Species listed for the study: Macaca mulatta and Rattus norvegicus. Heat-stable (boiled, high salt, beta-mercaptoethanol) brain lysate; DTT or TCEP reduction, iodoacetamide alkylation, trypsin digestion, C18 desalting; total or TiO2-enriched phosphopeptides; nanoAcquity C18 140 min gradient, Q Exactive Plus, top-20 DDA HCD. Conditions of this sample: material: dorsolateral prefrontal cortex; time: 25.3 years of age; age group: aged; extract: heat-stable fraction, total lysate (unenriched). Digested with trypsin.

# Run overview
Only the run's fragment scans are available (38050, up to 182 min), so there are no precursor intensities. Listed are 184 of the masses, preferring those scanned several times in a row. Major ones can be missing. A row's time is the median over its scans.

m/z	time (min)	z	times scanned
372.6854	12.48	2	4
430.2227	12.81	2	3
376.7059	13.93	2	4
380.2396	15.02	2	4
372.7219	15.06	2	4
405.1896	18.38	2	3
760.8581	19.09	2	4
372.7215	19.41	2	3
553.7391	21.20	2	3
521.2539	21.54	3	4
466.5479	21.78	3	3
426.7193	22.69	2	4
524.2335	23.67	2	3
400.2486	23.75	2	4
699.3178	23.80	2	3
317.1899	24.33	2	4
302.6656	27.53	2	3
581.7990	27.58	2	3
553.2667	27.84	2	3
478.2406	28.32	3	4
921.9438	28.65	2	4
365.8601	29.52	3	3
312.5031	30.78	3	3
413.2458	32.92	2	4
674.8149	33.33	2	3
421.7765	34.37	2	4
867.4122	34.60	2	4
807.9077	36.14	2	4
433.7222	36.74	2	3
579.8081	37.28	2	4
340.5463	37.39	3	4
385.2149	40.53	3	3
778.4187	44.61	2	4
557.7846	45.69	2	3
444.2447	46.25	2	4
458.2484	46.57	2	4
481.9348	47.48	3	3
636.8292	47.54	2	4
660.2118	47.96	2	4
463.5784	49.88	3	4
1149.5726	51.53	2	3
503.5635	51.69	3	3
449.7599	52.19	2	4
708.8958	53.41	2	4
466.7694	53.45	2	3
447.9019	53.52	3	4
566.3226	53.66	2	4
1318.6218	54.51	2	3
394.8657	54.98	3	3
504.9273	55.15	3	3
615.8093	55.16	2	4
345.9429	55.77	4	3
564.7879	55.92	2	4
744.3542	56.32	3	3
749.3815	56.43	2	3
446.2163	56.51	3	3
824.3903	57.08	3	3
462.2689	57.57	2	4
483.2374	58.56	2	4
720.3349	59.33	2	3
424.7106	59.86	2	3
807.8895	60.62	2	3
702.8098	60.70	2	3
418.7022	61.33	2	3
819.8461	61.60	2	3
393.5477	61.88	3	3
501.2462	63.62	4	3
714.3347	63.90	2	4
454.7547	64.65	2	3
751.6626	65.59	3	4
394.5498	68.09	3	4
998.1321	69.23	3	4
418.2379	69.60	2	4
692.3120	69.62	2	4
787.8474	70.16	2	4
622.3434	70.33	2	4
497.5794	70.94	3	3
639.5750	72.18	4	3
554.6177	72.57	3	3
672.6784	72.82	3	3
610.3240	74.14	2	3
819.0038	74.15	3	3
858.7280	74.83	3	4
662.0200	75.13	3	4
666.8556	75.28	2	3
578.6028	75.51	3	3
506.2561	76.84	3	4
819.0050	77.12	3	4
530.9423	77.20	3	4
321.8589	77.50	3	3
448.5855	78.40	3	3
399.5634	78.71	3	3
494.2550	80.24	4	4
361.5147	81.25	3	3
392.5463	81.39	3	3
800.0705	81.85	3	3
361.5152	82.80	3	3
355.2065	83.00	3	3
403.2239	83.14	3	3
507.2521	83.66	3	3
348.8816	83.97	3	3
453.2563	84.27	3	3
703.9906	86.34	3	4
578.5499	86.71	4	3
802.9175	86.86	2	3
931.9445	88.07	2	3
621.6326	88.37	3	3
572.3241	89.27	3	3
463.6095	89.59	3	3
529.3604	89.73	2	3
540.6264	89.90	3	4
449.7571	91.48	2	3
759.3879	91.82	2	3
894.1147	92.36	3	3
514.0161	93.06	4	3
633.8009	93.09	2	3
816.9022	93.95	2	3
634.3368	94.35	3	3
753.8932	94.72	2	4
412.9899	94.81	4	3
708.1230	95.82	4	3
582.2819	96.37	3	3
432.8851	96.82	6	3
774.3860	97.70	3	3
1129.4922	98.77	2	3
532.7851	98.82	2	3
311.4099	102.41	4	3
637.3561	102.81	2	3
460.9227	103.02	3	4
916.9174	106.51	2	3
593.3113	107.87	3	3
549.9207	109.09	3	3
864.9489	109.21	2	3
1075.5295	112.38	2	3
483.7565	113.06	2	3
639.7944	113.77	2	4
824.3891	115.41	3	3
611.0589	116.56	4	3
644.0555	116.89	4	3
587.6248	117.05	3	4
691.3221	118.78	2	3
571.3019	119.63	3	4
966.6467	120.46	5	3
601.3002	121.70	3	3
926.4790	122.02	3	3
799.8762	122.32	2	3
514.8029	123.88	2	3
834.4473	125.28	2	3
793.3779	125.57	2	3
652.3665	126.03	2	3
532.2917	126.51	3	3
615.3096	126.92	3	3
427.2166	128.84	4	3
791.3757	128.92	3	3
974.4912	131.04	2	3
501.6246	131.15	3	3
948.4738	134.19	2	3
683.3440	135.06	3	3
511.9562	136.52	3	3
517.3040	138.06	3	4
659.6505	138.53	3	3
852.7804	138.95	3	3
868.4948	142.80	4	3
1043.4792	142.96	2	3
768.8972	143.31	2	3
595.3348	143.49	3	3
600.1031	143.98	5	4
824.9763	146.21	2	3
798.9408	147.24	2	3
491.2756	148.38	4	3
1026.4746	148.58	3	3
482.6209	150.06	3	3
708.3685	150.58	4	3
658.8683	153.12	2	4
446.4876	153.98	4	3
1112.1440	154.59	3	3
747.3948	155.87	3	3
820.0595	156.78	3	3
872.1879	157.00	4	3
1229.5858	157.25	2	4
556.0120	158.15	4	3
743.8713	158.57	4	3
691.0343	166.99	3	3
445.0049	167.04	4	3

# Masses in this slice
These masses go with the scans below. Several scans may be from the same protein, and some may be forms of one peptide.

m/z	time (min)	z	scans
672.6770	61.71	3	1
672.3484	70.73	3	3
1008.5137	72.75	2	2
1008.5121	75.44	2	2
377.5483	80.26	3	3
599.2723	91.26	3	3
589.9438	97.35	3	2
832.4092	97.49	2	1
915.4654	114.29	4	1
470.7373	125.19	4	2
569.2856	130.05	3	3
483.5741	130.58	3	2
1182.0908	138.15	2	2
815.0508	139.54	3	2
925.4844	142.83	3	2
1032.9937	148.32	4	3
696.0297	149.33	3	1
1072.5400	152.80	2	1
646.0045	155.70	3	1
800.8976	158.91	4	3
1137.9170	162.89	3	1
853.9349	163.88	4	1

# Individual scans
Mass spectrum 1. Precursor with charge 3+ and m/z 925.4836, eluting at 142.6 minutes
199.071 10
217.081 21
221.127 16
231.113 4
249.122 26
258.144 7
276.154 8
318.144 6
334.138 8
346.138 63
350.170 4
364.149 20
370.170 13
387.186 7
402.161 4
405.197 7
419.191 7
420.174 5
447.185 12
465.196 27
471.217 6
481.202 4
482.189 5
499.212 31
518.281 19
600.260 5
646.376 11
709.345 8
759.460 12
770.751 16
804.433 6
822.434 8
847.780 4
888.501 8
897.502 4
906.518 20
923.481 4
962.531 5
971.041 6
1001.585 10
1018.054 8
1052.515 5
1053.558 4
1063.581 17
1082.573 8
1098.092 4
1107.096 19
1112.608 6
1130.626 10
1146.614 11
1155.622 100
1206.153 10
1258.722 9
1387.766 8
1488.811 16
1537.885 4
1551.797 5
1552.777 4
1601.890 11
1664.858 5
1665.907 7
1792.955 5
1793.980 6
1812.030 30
Proposed peptides:
- DTFTPSGQEPILTEKELELKLEEK, near certain, 99%
Source protein: Microtubule-associated protein (EGK_04746, G7N8T0)
Annotation: b2-H2O 199.071, b2 217.081, internal-TF-CO 221.127, internal-TF-H2O 231.113, internal-TF 249.122, y2-H2O 258.144, y2 276.154, b3-H2O 346.138, internal-TFT 350.170, b3 364.149, internal-PSGQ 370.170, y3-H2O 387.186, internal-SGQE 402.161, y3 405.197, b4-H2O 447.185, b4 465.196, internal-PSGQE 499.212, y4 518.281, y5 646.376, y6 759.460, y21^3 804.433, y7 888.501, y15^2 906.518, y16-NH3^2 962.531, y16^2 971.041, y8 1001.585, y18^2 1063.581, y19-H2O^2 1098.092, y19^2 1107.096, y9-H2O 1112.608, y9 1130.626, y20-H2O^2 1146.614, y20^2 1155.622, y21^2 1206.153, y10 1258.722, y11 1387.766, y12 1488.811, y13 1601.890, y15 1812.030

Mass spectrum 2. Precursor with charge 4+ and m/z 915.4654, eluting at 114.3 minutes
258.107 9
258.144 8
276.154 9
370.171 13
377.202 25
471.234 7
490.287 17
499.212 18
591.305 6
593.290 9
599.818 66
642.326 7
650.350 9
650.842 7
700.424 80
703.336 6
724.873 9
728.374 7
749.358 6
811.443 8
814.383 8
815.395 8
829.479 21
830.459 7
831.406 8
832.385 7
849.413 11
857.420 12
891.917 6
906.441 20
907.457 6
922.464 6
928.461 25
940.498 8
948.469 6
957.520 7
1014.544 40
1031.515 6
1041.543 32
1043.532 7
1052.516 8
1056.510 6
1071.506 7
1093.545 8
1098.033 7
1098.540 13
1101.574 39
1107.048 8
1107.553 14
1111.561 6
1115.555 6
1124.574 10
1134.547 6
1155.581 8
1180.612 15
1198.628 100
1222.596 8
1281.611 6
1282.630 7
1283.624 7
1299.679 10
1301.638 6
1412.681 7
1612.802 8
Proposed peptides:
- VLEEEKEAINQETVQQKDTFTPSGQEPILTEK, near certain, 99%
Source protein: Microtubule-associated protein (EGK_04746, G7N8T0)
Annotation: internal-QE 258.107, y2-H2O 258.144, y2 276.154, internal-PSGQ 370.171, y3 377.202, y4 490.287, internal-PSGQE 499.212, y11-NH3^2 591.305, y11^2 599.818, b11^2 642.326, y6 700.424, b6 728.374, b7 857.420, b8 928.461, y8-NH3 940.498, y8 957.520, y9 1014.544, b9 1041.543, b19-H2O^2 1098.033, b19-NH3^2 1098.540, y10 1101.574, b19^2 1107.048, b19^2 13C 1107.553, y20-NH3^2 1115.555, b10 1155.581, y11-H2O 1180.612, y11 1198.628, b21-NH3^2 1222.596, y12 1299.679, b12 1412.681, b14 1612.802

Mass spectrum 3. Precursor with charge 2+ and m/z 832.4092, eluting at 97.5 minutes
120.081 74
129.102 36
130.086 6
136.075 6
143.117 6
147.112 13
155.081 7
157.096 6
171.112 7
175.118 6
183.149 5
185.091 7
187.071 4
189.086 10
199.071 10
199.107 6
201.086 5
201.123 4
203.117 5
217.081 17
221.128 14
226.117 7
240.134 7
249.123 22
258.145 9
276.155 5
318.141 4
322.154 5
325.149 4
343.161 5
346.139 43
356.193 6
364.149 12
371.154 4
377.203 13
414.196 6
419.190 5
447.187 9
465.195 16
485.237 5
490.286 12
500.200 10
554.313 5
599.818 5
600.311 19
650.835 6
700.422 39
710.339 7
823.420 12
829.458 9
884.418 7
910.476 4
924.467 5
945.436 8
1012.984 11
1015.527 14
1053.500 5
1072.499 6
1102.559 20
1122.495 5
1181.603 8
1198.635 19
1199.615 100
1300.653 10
Against scan 1, the neutral mass is about 1110.63 Da lighter. Shared peaks include that scan's b2, b3, b4 and y2. Moved by the same mass, divided by the ion's charge: scan 1's y20^2 to 600.311 (y11^2 here), y21^2 to 650.835 (y12^2 here).
Proposed peptides:
- DTFTPSGQ[Deamidated]EPILTEK, near certain, 98%
Source protein: Microtubule-associated protein (EGK_04746, G7N8T0)
Annotation: Imm-F 120.081, y1-H2O 129.102, y1-NH3 130.086, y1 147.112, internal-PS-CO 157.096, internal-TP-CO 171.112, internal-PS 185.091, internal-GQ[Deamidated] 187.071, a2 189.086, b2-H2O 199.071, internal-TP 199.107, b2 217.081, internal-TF-CO 221.128, internal-TF 249.123, y2-H2O 258.145, y2 276.155, internal-TPSG 343.161, b3-H2O 346.139, b3 364.149, internal-PSGQ[Deamidated] 371.154, y3 377.203, b4-H2O 447.187, b4 465.195, y4 490.286, internal-PSGQ[Deamidated]E 500.200, internal-PILTE 554.313, y11^2 600.311, y12^2 650.835, y6 700.422, y7 829.458, y9 1015.527, y10 1102.559, y11-H2O 1181.603, y11 1199.615, y12 1300.653

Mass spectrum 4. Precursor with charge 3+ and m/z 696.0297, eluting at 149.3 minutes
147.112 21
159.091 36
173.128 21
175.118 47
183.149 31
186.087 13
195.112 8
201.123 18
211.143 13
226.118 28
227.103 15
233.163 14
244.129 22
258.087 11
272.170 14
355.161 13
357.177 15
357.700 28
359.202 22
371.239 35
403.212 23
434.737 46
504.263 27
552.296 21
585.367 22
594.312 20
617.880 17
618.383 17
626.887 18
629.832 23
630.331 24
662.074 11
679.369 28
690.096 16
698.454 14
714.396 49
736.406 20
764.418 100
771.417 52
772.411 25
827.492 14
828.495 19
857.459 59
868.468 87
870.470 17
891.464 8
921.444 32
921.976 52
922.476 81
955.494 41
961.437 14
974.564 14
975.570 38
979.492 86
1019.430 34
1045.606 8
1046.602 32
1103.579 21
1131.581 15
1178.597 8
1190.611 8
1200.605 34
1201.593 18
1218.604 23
Proposed peptides: none found

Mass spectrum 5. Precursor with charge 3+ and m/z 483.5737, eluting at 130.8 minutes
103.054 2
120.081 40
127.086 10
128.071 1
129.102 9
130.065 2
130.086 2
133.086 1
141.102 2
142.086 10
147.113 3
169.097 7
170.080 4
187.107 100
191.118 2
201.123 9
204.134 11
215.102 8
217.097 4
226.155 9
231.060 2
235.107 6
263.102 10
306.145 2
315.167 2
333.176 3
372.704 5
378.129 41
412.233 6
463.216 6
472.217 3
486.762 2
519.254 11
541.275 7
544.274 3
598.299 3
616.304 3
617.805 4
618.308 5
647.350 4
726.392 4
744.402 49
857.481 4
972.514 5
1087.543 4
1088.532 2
Proposed peptides:
- DVFDDIPKWEGK, near certain, 99%
Source protein: Microtubule-associated protein (EGK_04746, G7N8T0)
Annotation: Imm-F 120.081, y1-H2O 129.102, y1-NH3 130.086, y1 147.113, a2 187.107, y2 204.134, b2 215.102, internal-PK 226.155, internal-DD 231.060, internal-FD-CO 235.107, internal-FD 263.102, y3-H2O 315.167, y3 333.176, y6^2 372.704, internal-FDD 378.129, internal-PKW 412.233, y8^2 486.762, y4 519.254, internal-PKWE 541.275, y9^2 544.274, internal-PKWEG 598.299, y10^2 617.805, y10^2 13C 618.308, y5 647.350, y6-H2O 726.392, y6 744.402, y7 857.481, y8 972.514, y9 1087.543

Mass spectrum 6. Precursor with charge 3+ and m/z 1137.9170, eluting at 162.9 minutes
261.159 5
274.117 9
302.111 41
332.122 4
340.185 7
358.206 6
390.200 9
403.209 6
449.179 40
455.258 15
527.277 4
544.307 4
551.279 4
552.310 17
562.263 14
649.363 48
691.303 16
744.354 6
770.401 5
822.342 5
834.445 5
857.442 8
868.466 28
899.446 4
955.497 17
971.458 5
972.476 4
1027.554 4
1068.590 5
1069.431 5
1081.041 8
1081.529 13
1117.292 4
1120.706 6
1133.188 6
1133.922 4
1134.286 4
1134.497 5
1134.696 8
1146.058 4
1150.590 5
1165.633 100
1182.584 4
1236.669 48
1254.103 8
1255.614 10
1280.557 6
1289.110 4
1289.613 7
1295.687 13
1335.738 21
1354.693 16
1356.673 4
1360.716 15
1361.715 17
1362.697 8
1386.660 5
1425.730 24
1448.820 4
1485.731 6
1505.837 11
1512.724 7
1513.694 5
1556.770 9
Proposed peptides:
- DWFIEMPTEAKKDEWGLVAPISPGPLTPMR, very likely, 90%
Source protein: Microtubule-associated protein (EGK_04746, G7N8T0)
Annotation: internal-FI 261.159, a2 274.117, b2 302.111, internal-FIE 390.200, y3 403.209, b3 449.179, internal-PTEAK 527.277, b4 562.263, b5 691.303, b6 822.342, y8 868.466, y9 955.497, y10 1068.590, y11 1165.633, y12 1236.669, y24^2 1295.687, y13 1335.738, y26^2 1425.730, y14 1448.820, y15 1505.837

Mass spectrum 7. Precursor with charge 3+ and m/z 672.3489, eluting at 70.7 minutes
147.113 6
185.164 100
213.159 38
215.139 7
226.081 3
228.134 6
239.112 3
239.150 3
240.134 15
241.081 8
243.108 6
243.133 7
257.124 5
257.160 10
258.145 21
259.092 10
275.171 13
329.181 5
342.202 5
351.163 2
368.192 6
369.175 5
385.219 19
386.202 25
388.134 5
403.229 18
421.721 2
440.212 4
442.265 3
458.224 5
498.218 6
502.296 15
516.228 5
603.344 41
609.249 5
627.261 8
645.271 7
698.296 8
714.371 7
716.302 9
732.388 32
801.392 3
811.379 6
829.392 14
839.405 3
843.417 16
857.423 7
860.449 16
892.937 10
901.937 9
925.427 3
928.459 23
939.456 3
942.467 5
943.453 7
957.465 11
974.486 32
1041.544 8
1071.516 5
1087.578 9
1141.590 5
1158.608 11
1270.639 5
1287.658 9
Relative to scan 2, this peptide measures about 1643.81 Da lighter. Shared peaks include scan 2's b7, b8 and b9.
Proposed peptides:
- VLEEEKEAINQETVQQK, near certain, 99%
Source protein: Microtubule-associated protein (EGK_04746, G7N8T0)
Annotation: y1 147.113, a2 185.164, b2 213.159, internal-LE-CO 215.139, internal-IN 228.134, internal-EE-H2O 241.081, internal-NQ 243.108, internal-LE 243.133, internal-QQ 257.124, y2-H2O 257.160, y2-NH3 258.145, internal-EE 259.092, y2 275.171, internal-KEA 329.181, b3 342.202, y3-H2O 385.219, y3-NH3 386.202, internal-EEE 388.134, y3 403.229, y7-H2O^2 421.721, internal-KEAI 442.265, internal-EKEA 458.224, y4 502.296, internal-EEEK 516.228, y5 603.344, y6-H2O 714.371, y6 732.388, b7-H2O 839.405, y7-NH3 843.417, b7 857.423, y7 860.449, y15-H2O^2 892.937, y15^2 901.937, b8 928.459, y8-NH3 957.465, y8 974.486, b9 1041.544, y9 1087.578, y10-NH3 1141.590, y10 1158.608, y11 1287.658

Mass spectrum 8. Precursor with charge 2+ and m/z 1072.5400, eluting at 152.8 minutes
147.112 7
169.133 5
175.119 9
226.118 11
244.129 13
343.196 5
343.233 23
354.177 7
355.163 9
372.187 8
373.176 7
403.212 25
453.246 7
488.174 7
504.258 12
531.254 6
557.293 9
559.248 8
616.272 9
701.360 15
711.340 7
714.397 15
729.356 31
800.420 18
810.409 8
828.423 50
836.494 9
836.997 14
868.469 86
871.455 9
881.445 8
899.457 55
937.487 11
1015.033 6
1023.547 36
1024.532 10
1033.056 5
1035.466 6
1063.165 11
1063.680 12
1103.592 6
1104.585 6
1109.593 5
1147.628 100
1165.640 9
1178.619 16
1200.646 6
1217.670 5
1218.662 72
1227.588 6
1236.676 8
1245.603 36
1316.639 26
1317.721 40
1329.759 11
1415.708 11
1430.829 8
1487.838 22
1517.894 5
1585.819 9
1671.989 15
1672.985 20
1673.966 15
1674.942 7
Proposed peptides:
- KDEWGLVAPIS[Phospho]PGPLTPMR, very likely, 90%
Source protein: Microtubule-associated protein (EGK_04746, G7N8T0)
Annotation: y1 175.119, b2-H2O 226.118, b2 244.129, b3-H2O 355.163, y3 403.212, internal-DEWG 488.174, y4 504.258, a4 531.254, b4 559.248, b5 616.272, a6 701.360, b6-H2O 711.340, y6 714.397, b6 729.356, b7-H2O 810.409, b7 828.423, y8 868.469, b8-H2O 881.445, b8 899.457, y9-H3PO4 937.487, parent-H3PO4^2 1023.547, y9 1035.466, b10 1109.593, y11-H3PO4 1147.628, b11-H3PO4 1178.619, y12-H3PO4 1218.662, y11-H2O 1227.588, y11 1245.603, y12 1316.639, y13-H3PO4 1317.721, y13 1415.708, y14-H3PO4 1430.829, y15-H3PO4 1487.838, y15 1585.819

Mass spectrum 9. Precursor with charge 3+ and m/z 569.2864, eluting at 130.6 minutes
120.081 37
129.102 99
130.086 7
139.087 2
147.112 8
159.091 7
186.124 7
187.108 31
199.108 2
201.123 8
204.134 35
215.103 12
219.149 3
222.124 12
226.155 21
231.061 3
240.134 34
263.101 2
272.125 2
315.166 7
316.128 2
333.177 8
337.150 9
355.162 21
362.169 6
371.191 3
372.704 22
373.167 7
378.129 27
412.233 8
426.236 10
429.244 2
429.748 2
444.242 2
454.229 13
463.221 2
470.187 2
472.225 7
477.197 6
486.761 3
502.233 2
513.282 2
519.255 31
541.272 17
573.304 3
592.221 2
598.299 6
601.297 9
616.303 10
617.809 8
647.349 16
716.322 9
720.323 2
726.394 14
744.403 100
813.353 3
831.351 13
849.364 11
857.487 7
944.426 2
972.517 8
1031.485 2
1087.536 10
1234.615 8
Compared with scan 5, this peptide measures about 257.14 Da heavier. Shared peaks include that scan's y5, y6, y6^2, y7, y8, y8^2, y9 and y10^2.
Proposed peptides:
- EKDVFDDIPKWEGK, near certain, 99%
Source protein: Microtubule-associated protein (EGK_04746, G7N8T0)
Annotation: Imm-F 120.081, y1-H2O 129.102, y1-NH3 130.086, y1 147.112, Imm-W 159.091, y2-H2O 186.124, y2-NH3 187.108, y2 204.134, internal-DV 215.103, internal-PK 226.155, internal-DD 231.061, b2-H2O 240.134, internal-FD 263.101, y3-H2O 315.166, internal-WE 316.128, y3 333.177, b3-H2O 355.162, internal-DVF 362.169, y6^2 372.704, b3 373.167, internal-FDD 378.129, internal-PKW 412.233, y7^2 429.244, b4-H2O 454.229, internal-DVFD 477.197, y8^2 486.761, y4-NH3 502.233, y4 519.255, internal-PKWE 541.272, internal-PKWEG 598.299, b5-H2O 601.297, y10^2 617.809, y5 647.349, b6-H2O 716.322, y6-H2O 726.394, y6 744.403, b7-H2O 831.351, b7 849.364, y7 857.487, b8-H2O 944.426, y8 972.517, y9 1087.536, y10 1234.615

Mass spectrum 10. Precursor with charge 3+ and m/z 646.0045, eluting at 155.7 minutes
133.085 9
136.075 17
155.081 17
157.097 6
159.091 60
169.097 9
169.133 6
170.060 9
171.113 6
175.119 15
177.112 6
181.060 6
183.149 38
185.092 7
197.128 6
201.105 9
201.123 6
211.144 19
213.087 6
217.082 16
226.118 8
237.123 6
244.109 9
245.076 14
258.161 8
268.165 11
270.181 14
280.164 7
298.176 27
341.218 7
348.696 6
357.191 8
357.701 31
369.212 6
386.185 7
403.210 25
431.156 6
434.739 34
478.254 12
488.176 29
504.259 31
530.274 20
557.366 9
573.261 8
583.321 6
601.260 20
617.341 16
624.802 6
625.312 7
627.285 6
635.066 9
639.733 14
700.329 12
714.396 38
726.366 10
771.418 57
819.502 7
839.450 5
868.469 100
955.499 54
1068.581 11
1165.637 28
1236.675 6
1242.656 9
Compared with scan 6, the neutral mass is about 1475.74 Da lighter. The peaks in common include scan 6's y3, y8, y9, y10, y11 and y12.
Proposed peptides:
- DEWGLVAPISPGPLTPMR, near certain, 99%
Source protein: Microtubule-associated protein (EGK_04746, G7N8T0)
Annotation: internal-PG 155.081, internal-SP-CO 157.097, Imm-W 159.091, internal-AP 169.097, internal-GL 171.113, y1 175.119, internal-PI-CO 183.149, internal-SP 185.092, internal-IS 201.123, internal-PI 211.144, a2 217.082, internal-WG 244.109, b2 245.076, internal-VAP 268.165, internal-GLV 270.181, internal-PIS-H2O 280.164, internal-PIS 298.176, internal-GLVA 341.218, y6-H2O^2 348.696, internal-WGL 357.191, y6^2 357.701, internal-APIS 369.212, y3-NH3 386.185, y3 403.210, b3 431.156, y8^2 434.739, y9^2 478.254, b4 488.176, y4 504.259, a5 573.261, y11^2 583.321, b5 601.260, y5 617.341, b6 700.329, y6 714.396, y7 771.418, y8 868.469, y9 955.499, y10 1068.581, y11 1165.637, y12 1236.675

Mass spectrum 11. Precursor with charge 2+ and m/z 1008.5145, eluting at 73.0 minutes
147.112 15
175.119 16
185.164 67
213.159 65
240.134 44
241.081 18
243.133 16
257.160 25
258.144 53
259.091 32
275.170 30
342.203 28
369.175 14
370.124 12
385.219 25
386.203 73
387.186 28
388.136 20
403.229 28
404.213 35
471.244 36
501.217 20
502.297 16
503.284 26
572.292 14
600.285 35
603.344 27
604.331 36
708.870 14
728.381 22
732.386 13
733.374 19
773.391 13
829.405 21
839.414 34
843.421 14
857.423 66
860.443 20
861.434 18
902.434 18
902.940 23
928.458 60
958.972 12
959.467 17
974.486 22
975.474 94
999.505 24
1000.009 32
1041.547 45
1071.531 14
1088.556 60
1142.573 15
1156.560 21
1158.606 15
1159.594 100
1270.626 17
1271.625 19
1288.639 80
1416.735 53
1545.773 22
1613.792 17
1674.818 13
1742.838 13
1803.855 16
Against scan 7, the neutral mass is about 0.99 Da heavier. The peaks in common include scan 7's b9, y1, y2, y3, y4, y5, y6 and y7. Shifted by that mass, divided by the ion's charge: scan 7's y8 to 975.474, y9 to 1088.556, y10 to 1159.594, y11 to 1288.639, y15^2 to 902.434.
Proposed peptides:
- VLEEEKEAIN[Deamidated]QETVQQK, very likely, 90%
- VLEEEKEAINQ[Deamidated]ETVQQK, long shot, 5%
Source protein: Microtubule-associated protein (EGK_04746, G7N8T0)
Annotation, taking the likeliest candidate: y1 147.112, a2 185.164, b2 213.159, internal-EE-H2O 241.081, internal-LE 243.133, y2-H2O 257.160, y2-NH3 258.144, internal-EE 259.091, y2 275.170, b3 342.203, internal-EEK-H2O 369.175, internal-EEE-H2O 370.124, y3-H2O 385.219, y3-NH3 386.203, internal-EEK 387.186, internal-EEE 388.136, y3 403.229, b4 471.244, internal-LEEE 501.217, y4 502.297, a5 572.292, b5 600.285, y5 603.344, y12^2 708.870, b6 728.381, y6 732.386, y13^2 773.391, y14-NH3^2 829.405, b7-H2O 839.414, y7-NH3 843.421, b7 857.423, y7 860.443, y15^2 902.434, y15^2 13C 902.940, b8 928.458, y16^2 958.972, y16^2 13C 959.467, y8 975.474, parent-H2O^2 999.505, parent-H2O^2 13C 1000.009, b9 1041.547, y9-NH3 1071.531, y9 1088.556, y10-NH3 1142.573, b10 1156.560, y10 1159.594, y11-H2O 1270.626, y11-H2O 13C 1271.625, y11 1288.639, y12 1416.735, y13 1545.773, b14 1613.792, y14 1674.818, y15 1803.855

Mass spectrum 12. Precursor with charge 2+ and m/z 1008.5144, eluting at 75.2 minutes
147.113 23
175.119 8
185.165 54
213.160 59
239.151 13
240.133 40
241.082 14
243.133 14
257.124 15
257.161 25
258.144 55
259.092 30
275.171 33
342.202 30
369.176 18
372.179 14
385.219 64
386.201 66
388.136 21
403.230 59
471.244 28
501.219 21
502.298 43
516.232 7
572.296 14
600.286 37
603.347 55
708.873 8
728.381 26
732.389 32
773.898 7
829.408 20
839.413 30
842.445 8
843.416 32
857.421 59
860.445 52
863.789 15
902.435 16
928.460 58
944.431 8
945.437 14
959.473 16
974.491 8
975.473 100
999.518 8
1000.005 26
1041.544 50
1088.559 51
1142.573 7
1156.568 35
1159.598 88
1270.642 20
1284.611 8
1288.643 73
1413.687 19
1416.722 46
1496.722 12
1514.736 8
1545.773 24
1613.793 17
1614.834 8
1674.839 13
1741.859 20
Same precursor as scan 11, but 2 min later. Recurring here: that scan's y9, y10, y11, y12, y12^2, y13, y14 and y15^2.
Proposed peptides:
- VLEEEKEAIN[Deamidated]QETVQQK, near certain, 99%
Source protein: Microtubule-associated protein (EGK_04746, G7N8T0)
Annotation: y1 147.113, a2 185.165, b2 213.160, internal-EE-H2O 241.082, internal-LE 243.133, internal-QQ 257.124, y2-H2O 257.161, y2-NH3 258.144, internal-EE 259.092, y2 275.171, b3 342.202, internal-LEE 372.179, y3-H2O 385.219, y3-NH3 386.201, internal-EEE 388.136, y3 403.230, b4 471.244, internal-LEEE 501.219, y4 502.298, internal-EEEK 516.232, a5 572.296, b5 600.286, y5 603.347, y12^2 708.873, b6 728.381, y6 732.389, y14-NH3^2 829.408, b7-H2O 839.413, y7-H2O 842.445, y7-NH3 843.416, b7 857.421, y7 860.445, y15^2 902.435, b8 928.460, y8 975.473, parent-NH3^2 1000.005, b9 1041.544, y9 1088.559, y10-NH3 1142.573, b10 1156.568, y10 1159.598, y11-H2O 1270.642, y11 1288.643, b12 1413.687, y12 1416.722, b13-H2O 1496.722, b13 1514.736, y13 1545.773, b14 1613.793, y14 1674.839, b15 1741.859

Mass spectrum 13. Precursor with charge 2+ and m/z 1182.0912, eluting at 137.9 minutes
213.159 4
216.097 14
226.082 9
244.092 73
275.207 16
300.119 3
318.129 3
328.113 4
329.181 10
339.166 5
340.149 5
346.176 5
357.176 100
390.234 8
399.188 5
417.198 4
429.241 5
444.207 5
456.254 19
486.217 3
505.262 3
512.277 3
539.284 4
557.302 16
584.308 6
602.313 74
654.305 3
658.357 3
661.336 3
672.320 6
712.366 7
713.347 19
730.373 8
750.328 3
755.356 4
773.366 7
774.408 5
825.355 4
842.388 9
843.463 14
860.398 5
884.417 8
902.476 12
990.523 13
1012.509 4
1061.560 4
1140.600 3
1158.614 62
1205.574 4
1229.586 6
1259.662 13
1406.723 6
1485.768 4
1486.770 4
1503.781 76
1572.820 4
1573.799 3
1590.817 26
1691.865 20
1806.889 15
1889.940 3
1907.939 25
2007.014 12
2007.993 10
Proposed peptides:
- NEIVTDTSPFTPAFLQPDDKK, near certain, 99%
Source protein: Microtubule-associated protein (EGK_04746, G7N8T0)
Annotation: internal-IV 213.159, a2 216.097, b2-H2O 226.082, b2 244.092, y2 275.207, internal-TDT-H2O 300.119, internal-TDT 318.129, internal-PDD 328.113, a3 329.181, b3-H2O 339.166, b3-NH3 340.149, internal-PFT 346.176, b3 357.176, y3 390.234, internal-VTDT 417.198, y4 505.262, b5-H2O 539.284, y5-H2O 584.308, y5 602.313, b6-H2O 654.305, internal-PFTPAF 661.336, b6 672.320, y6-H2O 712.366, y6-NH3 713.347, y6 730.373, b7-H2O 755.356, b7 773.366, b8-H2O 842.388, y7 843.463, b8 860.398, y8 990.523, y9 1061.560, y10-H2O 1140.600, y10 1158.614, b11 1205.574, y11 1259.662, y12 1406.723, y13-H2O 1485.768, y13-H2O 13C 1486.770, y13 1503.781, y14-NH3 1573.799, y14 1590.817, y15 1691.865, y16 1806.889, y17-H2O 1889.940, y17 1907.939, y18 2007.014

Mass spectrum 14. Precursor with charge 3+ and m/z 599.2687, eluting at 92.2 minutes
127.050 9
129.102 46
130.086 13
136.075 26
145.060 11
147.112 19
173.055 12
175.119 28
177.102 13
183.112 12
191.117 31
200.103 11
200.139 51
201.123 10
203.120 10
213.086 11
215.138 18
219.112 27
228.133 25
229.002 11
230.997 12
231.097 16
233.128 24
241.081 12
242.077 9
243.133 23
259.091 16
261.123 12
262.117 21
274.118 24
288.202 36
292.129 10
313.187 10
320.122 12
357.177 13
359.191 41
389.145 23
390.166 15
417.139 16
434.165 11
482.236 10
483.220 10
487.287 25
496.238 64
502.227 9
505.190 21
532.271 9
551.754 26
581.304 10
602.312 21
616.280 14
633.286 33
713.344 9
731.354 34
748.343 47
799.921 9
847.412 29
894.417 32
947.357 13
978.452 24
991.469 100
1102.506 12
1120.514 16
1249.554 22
Proposed peptides:
- DGFNIEEPYEDKPDK, very likely, 90%
Source protein: Microtubule-associated protein (EGK_04746, G7N8T0)
Annotation: y1-H2O 129.102, y1-NH3 130.086, Imm-Y 136.075, a2 145.060, y1 147.112, b2 173.055, internal-NI-CO 200.139, internal-PD 213.086, internal-IE-CO 215.138, internal-NI 228.133, internal-EE-CO 231.097, internal-PY-CO 233.128, internal-EE-H2O 241.081, internal-IE 243.133, internal-EE 259.091, internal-PY 261.123, internal-FN 262.117, a3 292.129, b3 320.122, y6-H2O^2 357.177, y3 359.191, internal-EPY 390.166, b4-NH3 417.139, b4 434.165, y4 487.287, y8^2 496.238, internal-PYED 505.190, y9-H2O^2 551.754, y5 602.312, y10-H2O^2 616.280, internal-PYEDK 633.286, y6-H2O 713.344, y6 731.354, y7 894.417, y8 991.469, y9-H2O 1102.506, y9 1120.514, y10 1249.554

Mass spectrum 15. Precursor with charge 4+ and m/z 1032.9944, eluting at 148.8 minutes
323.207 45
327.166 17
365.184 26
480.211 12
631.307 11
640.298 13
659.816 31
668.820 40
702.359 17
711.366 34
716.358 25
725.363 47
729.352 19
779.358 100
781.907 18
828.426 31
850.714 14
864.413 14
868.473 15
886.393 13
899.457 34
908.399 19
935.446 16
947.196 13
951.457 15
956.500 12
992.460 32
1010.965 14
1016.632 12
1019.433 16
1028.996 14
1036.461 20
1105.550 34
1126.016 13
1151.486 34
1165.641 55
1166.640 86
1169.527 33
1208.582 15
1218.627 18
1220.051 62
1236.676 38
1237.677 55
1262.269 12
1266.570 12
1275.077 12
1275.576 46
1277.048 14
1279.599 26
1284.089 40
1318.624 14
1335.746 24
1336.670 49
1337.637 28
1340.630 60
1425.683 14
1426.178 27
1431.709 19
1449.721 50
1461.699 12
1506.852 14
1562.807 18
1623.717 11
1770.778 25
Proposed peptides:
- ESKPPKPADEEAGIIQTSTEHIFSEQKDQEPTTDMSK, near certain, 99%
Source protein: Microtubule-associated protein (EGK_04746, G7N8T0)
Annotation: internal-KPP 323.207, b3-H2O 327.166, y3 365.184, y4 480.211, b12-H2O^2 631.307, y11^2 640.298, b13-H2O^2 659.816, b13^2 668.820, b14-H2O^2 716.358, b14^2 725.363, y7 779.358, b15^2 781.907, y8 908.399, y17^2 1010.965, y9-NH3 1019.433, y9 1036.461, y19^2 1126.016, y10 1151.486, y20^2 1169.527, b11 1208.582, y21^2 1220.051, y34^3 1262.269, y22-H2O^2 1275.077, y22-NH3^2 1275.576, b12 1279.599, y22^2 1284.089, b13-H2O 1318.624, y23^2 1340.630, b26^2 1425.683, b26^2 13C 1426.178, b14-H2O 1431.709, b14 1449.721, b15 1562.807, y14 1623.717, y15 1770.778

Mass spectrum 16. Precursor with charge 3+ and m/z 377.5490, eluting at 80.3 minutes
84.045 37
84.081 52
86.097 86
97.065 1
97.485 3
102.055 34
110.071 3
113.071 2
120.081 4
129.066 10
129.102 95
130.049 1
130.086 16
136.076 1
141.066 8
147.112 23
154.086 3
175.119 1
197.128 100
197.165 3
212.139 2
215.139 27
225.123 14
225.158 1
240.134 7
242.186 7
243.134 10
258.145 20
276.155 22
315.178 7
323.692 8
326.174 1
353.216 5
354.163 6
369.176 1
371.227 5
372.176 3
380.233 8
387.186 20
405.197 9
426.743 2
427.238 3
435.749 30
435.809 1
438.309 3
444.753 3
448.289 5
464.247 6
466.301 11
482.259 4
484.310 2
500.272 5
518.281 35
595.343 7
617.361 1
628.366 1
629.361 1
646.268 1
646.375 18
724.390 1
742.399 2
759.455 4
Relative to scan 1, the neutral mass is about 1643.80 Da lighter. Recurring here: that scan's y2, y3, y4, y5 and y6.
Proposed peptides:
- ELELKLEEK, near certain, 99%
Source protein: Microtubule-associated protein (EGK_04746, G7N8T0)
Annotation: Imm-E-H2O 84.045, Imm-K-NH3 84.081, Imm-L/I 86.097, a1 102.055, y1-H2O 129.102, y1-NH3 130.086, y1 147.112, a2 215.139, b2-H2O 225.123, internal-LK 242.186, b2 243.134, y2-H2O 258.145, y2 276.155, y5-NH3^2 315.178, y5^2 323.692, b3-H2O 354.163, y6-H2O^2 371.227, b3 372.176, y6^2 380.233, y3-H2O 387.186, y3 405.197, y7-H2O^2 435.749, y7^2 444.753, internal-LELK 484.310, y4-H2O 500.272, y4 518.281, b5-H2O 595.343, y5-H2O 628.366, y5 646.375, y6 759.455

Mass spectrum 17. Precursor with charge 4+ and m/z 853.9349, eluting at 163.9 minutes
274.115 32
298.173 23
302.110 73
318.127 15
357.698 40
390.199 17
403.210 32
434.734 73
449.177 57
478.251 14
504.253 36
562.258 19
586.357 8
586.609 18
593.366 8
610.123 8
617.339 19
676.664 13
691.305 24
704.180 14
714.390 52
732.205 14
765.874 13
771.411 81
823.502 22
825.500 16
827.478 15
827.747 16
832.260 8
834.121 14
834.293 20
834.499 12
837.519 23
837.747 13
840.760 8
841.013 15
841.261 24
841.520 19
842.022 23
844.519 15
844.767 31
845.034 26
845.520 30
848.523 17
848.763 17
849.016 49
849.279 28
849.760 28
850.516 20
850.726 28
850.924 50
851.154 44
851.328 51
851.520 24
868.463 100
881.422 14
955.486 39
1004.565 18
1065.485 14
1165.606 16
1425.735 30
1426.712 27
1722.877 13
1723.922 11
Proposed peptides:
- DWFIEMPTEAKKDEWGLVAPISPGPLTPMR as its M+1 isotope, very likely, 90%
Source protein: Microtubule-associated protein (EGK_04746, G7N8T0)
Annotation: a2 274.115, internal-PIS 298.173, b2 302.110, y6^2 357.698, internal-FIE 390.199, y3 403.210, y8^2 434.734, b3 449.177, y9^2 478.251, y4 504.253, b4 562.258, y5 617.339, b5 691.305, y6 714.390, y7 771.411, y8 868.463, y9 955.486

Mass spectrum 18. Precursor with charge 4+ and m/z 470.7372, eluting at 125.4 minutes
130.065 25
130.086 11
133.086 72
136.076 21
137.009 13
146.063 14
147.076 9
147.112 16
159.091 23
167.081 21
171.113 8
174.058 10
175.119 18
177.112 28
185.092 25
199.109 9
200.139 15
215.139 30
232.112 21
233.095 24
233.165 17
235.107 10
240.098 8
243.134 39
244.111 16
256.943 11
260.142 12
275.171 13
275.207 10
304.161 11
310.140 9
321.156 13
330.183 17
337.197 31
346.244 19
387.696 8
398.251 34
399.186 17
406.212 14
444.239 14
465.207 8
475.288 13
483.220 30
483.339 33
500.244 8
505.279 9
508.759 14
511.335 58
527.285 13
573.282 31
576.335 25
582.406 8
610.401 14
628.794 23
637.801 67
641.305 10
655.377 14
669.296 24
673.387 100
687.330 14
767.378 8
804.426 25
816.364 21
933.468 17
Proposed peptides:
- EQKDWFIEMPTEAKK, near certain, 99%
Source protein: Microtubule-associated protein (EGK_04746, G7N8T0)
Annotation: y1-NH3 130.086, y1 147.112, Imm-W 159.091, b3-NH3^2 185.092, b2-H2O 240.098, y2 275.207, y6^2 337.197, y3 346.244, internal-PTEA 399.186, y4 475.288, b4-H2O 483.220, internal-PTEAK 527.285, y5 576.335, y6-H2O 655.377, b5-H2O 669.296, y6 673.387, y7 804.426, b6-H2O 816.364, y8 933.468

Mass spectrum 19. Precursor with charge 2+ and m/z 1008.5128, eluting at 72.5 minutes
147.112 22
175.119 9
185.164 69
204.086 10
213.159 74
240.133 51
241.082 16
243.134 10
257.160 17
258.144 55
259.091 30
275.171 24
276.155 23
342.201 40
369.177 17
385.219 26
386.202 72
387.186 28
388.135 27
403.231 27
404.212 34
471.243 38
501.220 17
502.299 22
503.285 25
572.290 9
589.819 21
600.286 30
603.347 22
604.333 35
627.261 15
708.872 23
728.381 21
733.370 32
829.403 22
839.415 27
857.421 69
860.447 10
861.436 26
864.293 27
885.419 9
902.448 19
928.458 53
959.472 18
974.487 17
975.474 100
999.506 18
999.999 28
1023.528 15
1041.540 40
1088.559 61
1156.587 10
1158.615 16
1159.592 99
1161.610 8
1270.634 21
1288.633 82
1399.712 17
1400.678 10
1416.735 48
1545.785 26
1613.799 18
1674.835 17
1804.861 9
Proposed peptides:
- VLEEEKEAIN[Deamidated]QETVQQK, toss-up, 45%
- VLEEEKEAINQETVQ[Deamidated]QK, long shot, 25%
- VLEEEKEAINQ[Deamidated]ETVQQK, long shot, 10%
- none of these, long shot, 20%
Source protein: Microtubule-associated protein (EGK_04746, G7N8T0), if the peptide is right
Annotation, taking the likeliest candidate: y1 147.112, a2 185.164, b2 213.159, internal-EE-H2O 241.082, internal-LE 243.134, y2-H2O 257.160, y2-NH3 258.144, internal-EE 259.091, y2 275.171, b3 342.201, internal-EEK-H2O 369.177, y3-H2O 385.219, y3-NH3 386.202, internal-EEK 387.186, internal-EEE 388.135, y3 403.231, b4 471.243, internal-LEEE 501.220, y4 502.299, a5 572.290, b5 600.286, y5 603.347, y12^2 708.872, b6 728.381, y14-NH3^2 829.403, b7-H2O 839.415, b7 857.421, y7 860.447, y15^2 902.448, b8 928.458, y8 975.474, parent-H2O^2 999.506, parent-NH3^2 999.999, b9-H2O 1023.528, b9 1041.540, y9 1088.559, b10 1156.587, y10 1159.592, y11-H2O 1270.634, y11 1288.633, y12-NH3 1399.712, y12 1416.735, y13 1545.785, b14 1613.799, y14 1674.835

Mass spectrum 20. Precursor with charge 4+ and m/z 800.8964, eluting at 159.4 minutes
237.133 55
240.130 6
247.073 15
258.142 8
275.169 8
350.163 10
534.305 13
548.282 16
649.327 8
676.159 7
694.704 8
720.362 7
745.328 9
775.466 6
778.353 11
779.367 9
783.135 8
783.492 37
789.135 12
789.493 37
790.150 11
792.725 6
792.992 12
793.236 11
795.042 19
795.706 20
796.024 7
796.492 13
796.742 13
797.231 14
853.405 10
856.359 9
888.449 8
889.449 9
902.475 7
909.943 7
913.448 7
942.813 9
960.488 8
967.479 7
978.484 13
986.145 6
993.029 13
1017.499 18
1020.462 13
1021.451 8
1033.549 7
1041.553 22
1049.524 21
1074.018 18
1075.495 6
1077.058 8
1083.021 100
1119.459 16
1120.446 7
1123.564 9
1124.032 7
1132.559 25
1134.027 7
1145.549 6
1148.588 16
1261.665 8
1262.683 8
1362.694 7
Proposed peptides:
- DMQGTEEEKAPPALFGHTLVASLEDMKQK, very likely, 90%
Source protein: Microtubule-associated protein (EGK_04746, G7N8T0)
Annotation: b2 247.073, y2-NH3 258.142, y2 275.169, y4 534.305, y5 649.327, y19^3 694.704, y26^3 942.813, y8-H2O 960.488, y8 978.484, y18^2 993.029, y19^2 1041.553, y9 1049.524, y20^2 1077.058, b10 1119.459, y10 1148.588, y11 1261.665

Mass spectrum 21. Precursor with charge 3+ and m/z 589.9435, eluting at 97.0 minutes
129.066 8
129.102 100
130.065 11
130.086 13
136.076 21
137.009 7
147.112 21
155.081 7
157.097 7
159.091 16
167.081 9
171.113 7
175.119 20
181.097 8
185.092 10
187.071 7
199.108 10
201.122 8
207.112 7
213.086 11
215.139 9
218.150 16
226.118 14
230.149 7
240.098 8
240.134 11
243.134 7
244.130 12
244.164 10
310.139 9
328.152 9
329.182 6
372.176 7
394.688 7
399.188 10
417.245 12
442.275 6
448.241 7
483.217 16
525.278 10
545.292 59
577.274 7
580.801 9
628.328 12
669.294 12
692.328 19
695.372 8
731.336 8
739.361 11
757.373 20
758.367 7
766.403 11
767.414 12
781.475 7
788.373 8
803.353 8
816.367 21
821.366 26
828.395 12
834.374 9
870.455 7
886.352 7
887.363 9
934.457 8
Against scan 18, this peptide measures about 112.11 Da lighter. The peaks in common include that scan's y1. Shifted by that mass: that scan's y7 to 692.328 (y6 here), y8 to 821.366 (y7 here).
Proposed peptides:
- EQKDWFIEM[Oxidation]PTEAK, very likely, 90%
Source protein: Microtubule-associated protein (EGK_04746, G7N8T0)
Annotation: y1-H2O 129.102, y1-NH3 130.086, y1 147.112, Imm-W 159.091, b3-NH3^2 185.092, y2-NH3 201.122, y2 218.150, b2-H2O 240.098, internal-PTE-H2O 310.139, internal-PTE 328.152, y3-H2O 329.182, internal-PTEA 399.188, y4 448.241, b4-H2O 483.217, y5 545.292, internal-KDWF 577.274, y6-CH4SO 628.328, b5-H2O 669.294, y6 692.328, y7-CH4SO 757.373, y7-H2O 803.353, b6-H2O 816.367, y7 821.366, b6 834.374, y8-CH4SO 870.455, y8 934.457

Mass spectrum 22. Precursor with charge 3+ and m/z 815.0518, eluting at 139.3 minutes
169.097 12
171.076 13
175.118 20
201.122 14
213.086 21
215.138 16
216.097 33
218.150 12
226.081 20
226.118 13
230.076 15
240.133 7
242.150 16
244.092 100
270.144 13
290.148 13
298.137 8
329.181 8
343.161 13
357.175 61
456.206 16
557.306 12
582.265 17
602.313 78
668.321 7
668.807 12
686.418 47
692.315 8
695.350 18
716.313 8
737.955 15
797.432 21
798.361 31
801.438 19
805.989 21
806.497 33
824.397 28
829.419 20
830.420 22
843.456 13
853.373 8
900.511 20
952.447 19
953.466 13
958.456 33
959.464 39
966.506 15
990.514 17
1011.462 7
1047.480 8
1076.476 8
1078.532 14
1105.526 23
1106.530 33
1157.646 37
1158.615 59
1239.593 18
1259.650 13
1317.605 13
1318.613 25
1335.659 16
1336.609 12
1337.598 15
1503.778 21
Compared with scan 13, the neutral mass is about 79.97 Da heavier. The peaks in common include scan 13's b2, b3, y5, y7, y8, y10, y11 and y13.
Proposed peptides:
- NEIVTDTS[Phospho]PFTPAFLQPDDKK, likely, 70%
- NEIVT[Phospho]DTSPFTPAFLQPDDKK, long shot, 10%
- NEIVTDT[Phospho]SPFTPAFLQPDDKK, long shot, 5%
Source protein: Microtubule-associated protein (EGK_04746, G7N8T0)
Annotation, taking the likeliest candidate: a2 216.097, b2-H2O 226.081, b2 244.092, internal-TPA 270.144, a3 329.181, b3 357.175, internal-PDDK 456.206, internal-PAFLQ 557.306, y5 602.313, y12-NH3^2 695.350, y7 843.456, y8 990.514, y10 1158.615, y11 1259.650, y13 1503.778

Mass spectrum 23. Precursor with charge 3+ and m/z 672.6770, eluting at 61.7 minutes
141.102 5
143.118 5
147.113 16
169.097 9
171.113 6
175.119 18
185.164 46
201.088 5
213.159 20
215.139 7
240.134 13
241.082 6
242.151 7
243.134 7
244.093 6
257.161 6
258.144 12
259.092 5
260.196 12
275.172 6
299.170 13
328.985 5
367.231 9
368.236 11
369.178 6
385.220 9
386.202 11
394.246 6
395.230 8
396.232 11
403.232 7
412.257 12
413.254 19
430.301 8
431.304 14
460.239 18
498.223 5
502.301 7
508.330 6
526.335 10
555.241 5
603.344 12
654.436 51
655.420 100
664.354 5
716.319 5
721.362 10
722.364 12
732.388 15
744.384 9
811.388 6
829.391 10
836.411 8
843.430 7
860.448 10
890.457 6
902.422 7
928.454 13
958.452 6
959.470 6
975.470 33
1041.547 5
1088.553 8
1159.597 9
The same neutral mass as scan 12, in a different charge state, but 13 min earlier. Recurring here: that scan's y4, y5, y6, y7, y8, y9, y10 and y15^2.
Proposed peptides:
- VLEEEKEAIN[Deamidated]QETVQQK, very likely, 95%
- VLEEEKEAINQ[Deamidated]ETVQQK, long shot, 5%
Source protein: Microtubule-associated protein (EGK_04746, G7N8T0)
Annotation, taking the likeliest candidate: y1 147.113, a2 185.164, b2 213.159, y2-H2O 257.161, y2-NH3 258.144, y2 275.172, y3-H2O 385.220, y3-NH3 386.202, y3 403.232, y4 502.301, y5 603.344, y6 732.388, y14-NH3^2 829.391, y7-NH3 843.430, y7 860.448, y15^2 902.422, b8 928.454, y8-NH3 958.452, y8 975.470, b9 1041.547, y9 1088.553, y10 1159.597

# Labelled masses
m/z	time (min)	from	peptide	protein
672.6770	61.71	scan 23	VLEEEKEAIN[Deamidated]QETVQQK (site uncertain)	Microtubule-associated protein (G7N8T0)
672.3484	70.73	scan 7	VLEEEKEAINQETVQQK	Microtubule-associated protein (G7N8T0)
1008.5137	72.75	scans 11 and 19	VLEEEKEAIN[Deamidated]QETVQQK (site uncertain)	Microtubule-associated protein (G7N8T0)
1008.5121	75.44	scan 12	VLEEEKEAIN[Deamidated]QETVQQK	Microtubule-associated protein (G7N8T0)
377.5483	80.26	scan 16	ELELKLEEK	Microtubule-associated protein (G7N8T0)
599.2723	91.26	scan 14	DGFNIEEPYEDKPDK	Microtubule-associated protein (G7N8T0)
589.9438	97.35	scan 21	EQKDWFIEM[Oxidation]PTEAK	Microtubule-associated protein (G7N8T0)
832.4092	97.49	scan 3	DTFTPSGQ[Deamidated]EPILTEK	Microtubule-associated protein (G7N8T0)
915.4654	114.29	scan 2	VLEEEKEAINQETVQQKDTFTPSGQEPILTEK	Microtubule-associated protein (G7N8T0)
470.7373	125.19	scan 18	EQKDWFIEMPTEAKK	Microtubule-associated protein (G7N8T0)
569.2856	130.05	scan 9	EKDVFDDIPKWEGK	Microtubule-associated protein (G7N8T0)
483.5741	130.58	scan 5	DVFDDIPKWEGK	Microtubule-associated protein (G7N8T0)
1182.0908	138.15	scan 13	NEIVTDTSPFTPAFLQPDDKK	Microtubule-associated protein (G7N8T0)
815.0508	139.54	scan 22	NEIVTDTS[Phospho]PFTPAFLQPDDKK (site uncertain)	Microtubule-associated protein (G7N8T0)
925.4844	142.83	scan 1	DTFTPSGQEPILTEKELELKLEEK	Microtubule-associated protein (G7N8T0)
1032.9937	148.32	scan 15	ESKPPKPADEEAGIIQTSTEHIFSEQKDQEPTTDMSK	Microtubule-associated protein (G7N8T0)
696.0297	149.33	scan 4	unassigned	-
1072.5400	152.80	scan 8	KDEWGLVAPIS[Phospho]PGPLTPMR	Microtubule-associated protein (G7N8T0)
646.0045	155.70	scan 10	DEWGLVAPISPGPLTPMR	Microtubule-associated protein (G7N8T0)
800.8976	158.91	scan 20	DMQGTEEEKAPPALFGHTLVASLEDMKQK	Microtubule-associated protein (G7N8T0)
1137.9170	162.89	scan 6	DWFIEMPTEAKKDEWGLVAPISPGPLTPMR	Microtubule-associated protein (G7N8T0)
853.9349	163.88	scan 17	DWFIEMPTEAKKDEWGLVAPISPGPLTPMR as its M+1 isotope	Microtubule-associated protein (G7N8T0)

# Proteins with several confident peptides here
- Scans 1, 2, 3, 5, 6, 7, 8, 9, 10, 11, 12, 13, 14, 15, 16, 17, 18, 20, 21, 22 and 23: 16 peptides of Microtubule-associated protein (EGK_04746, G7N8T0). These scans cover residues 212-240, 261-307, 331-351, 364-378, 407-447 and 459-495 of its 1827 residues. Scan 19 may belong here too.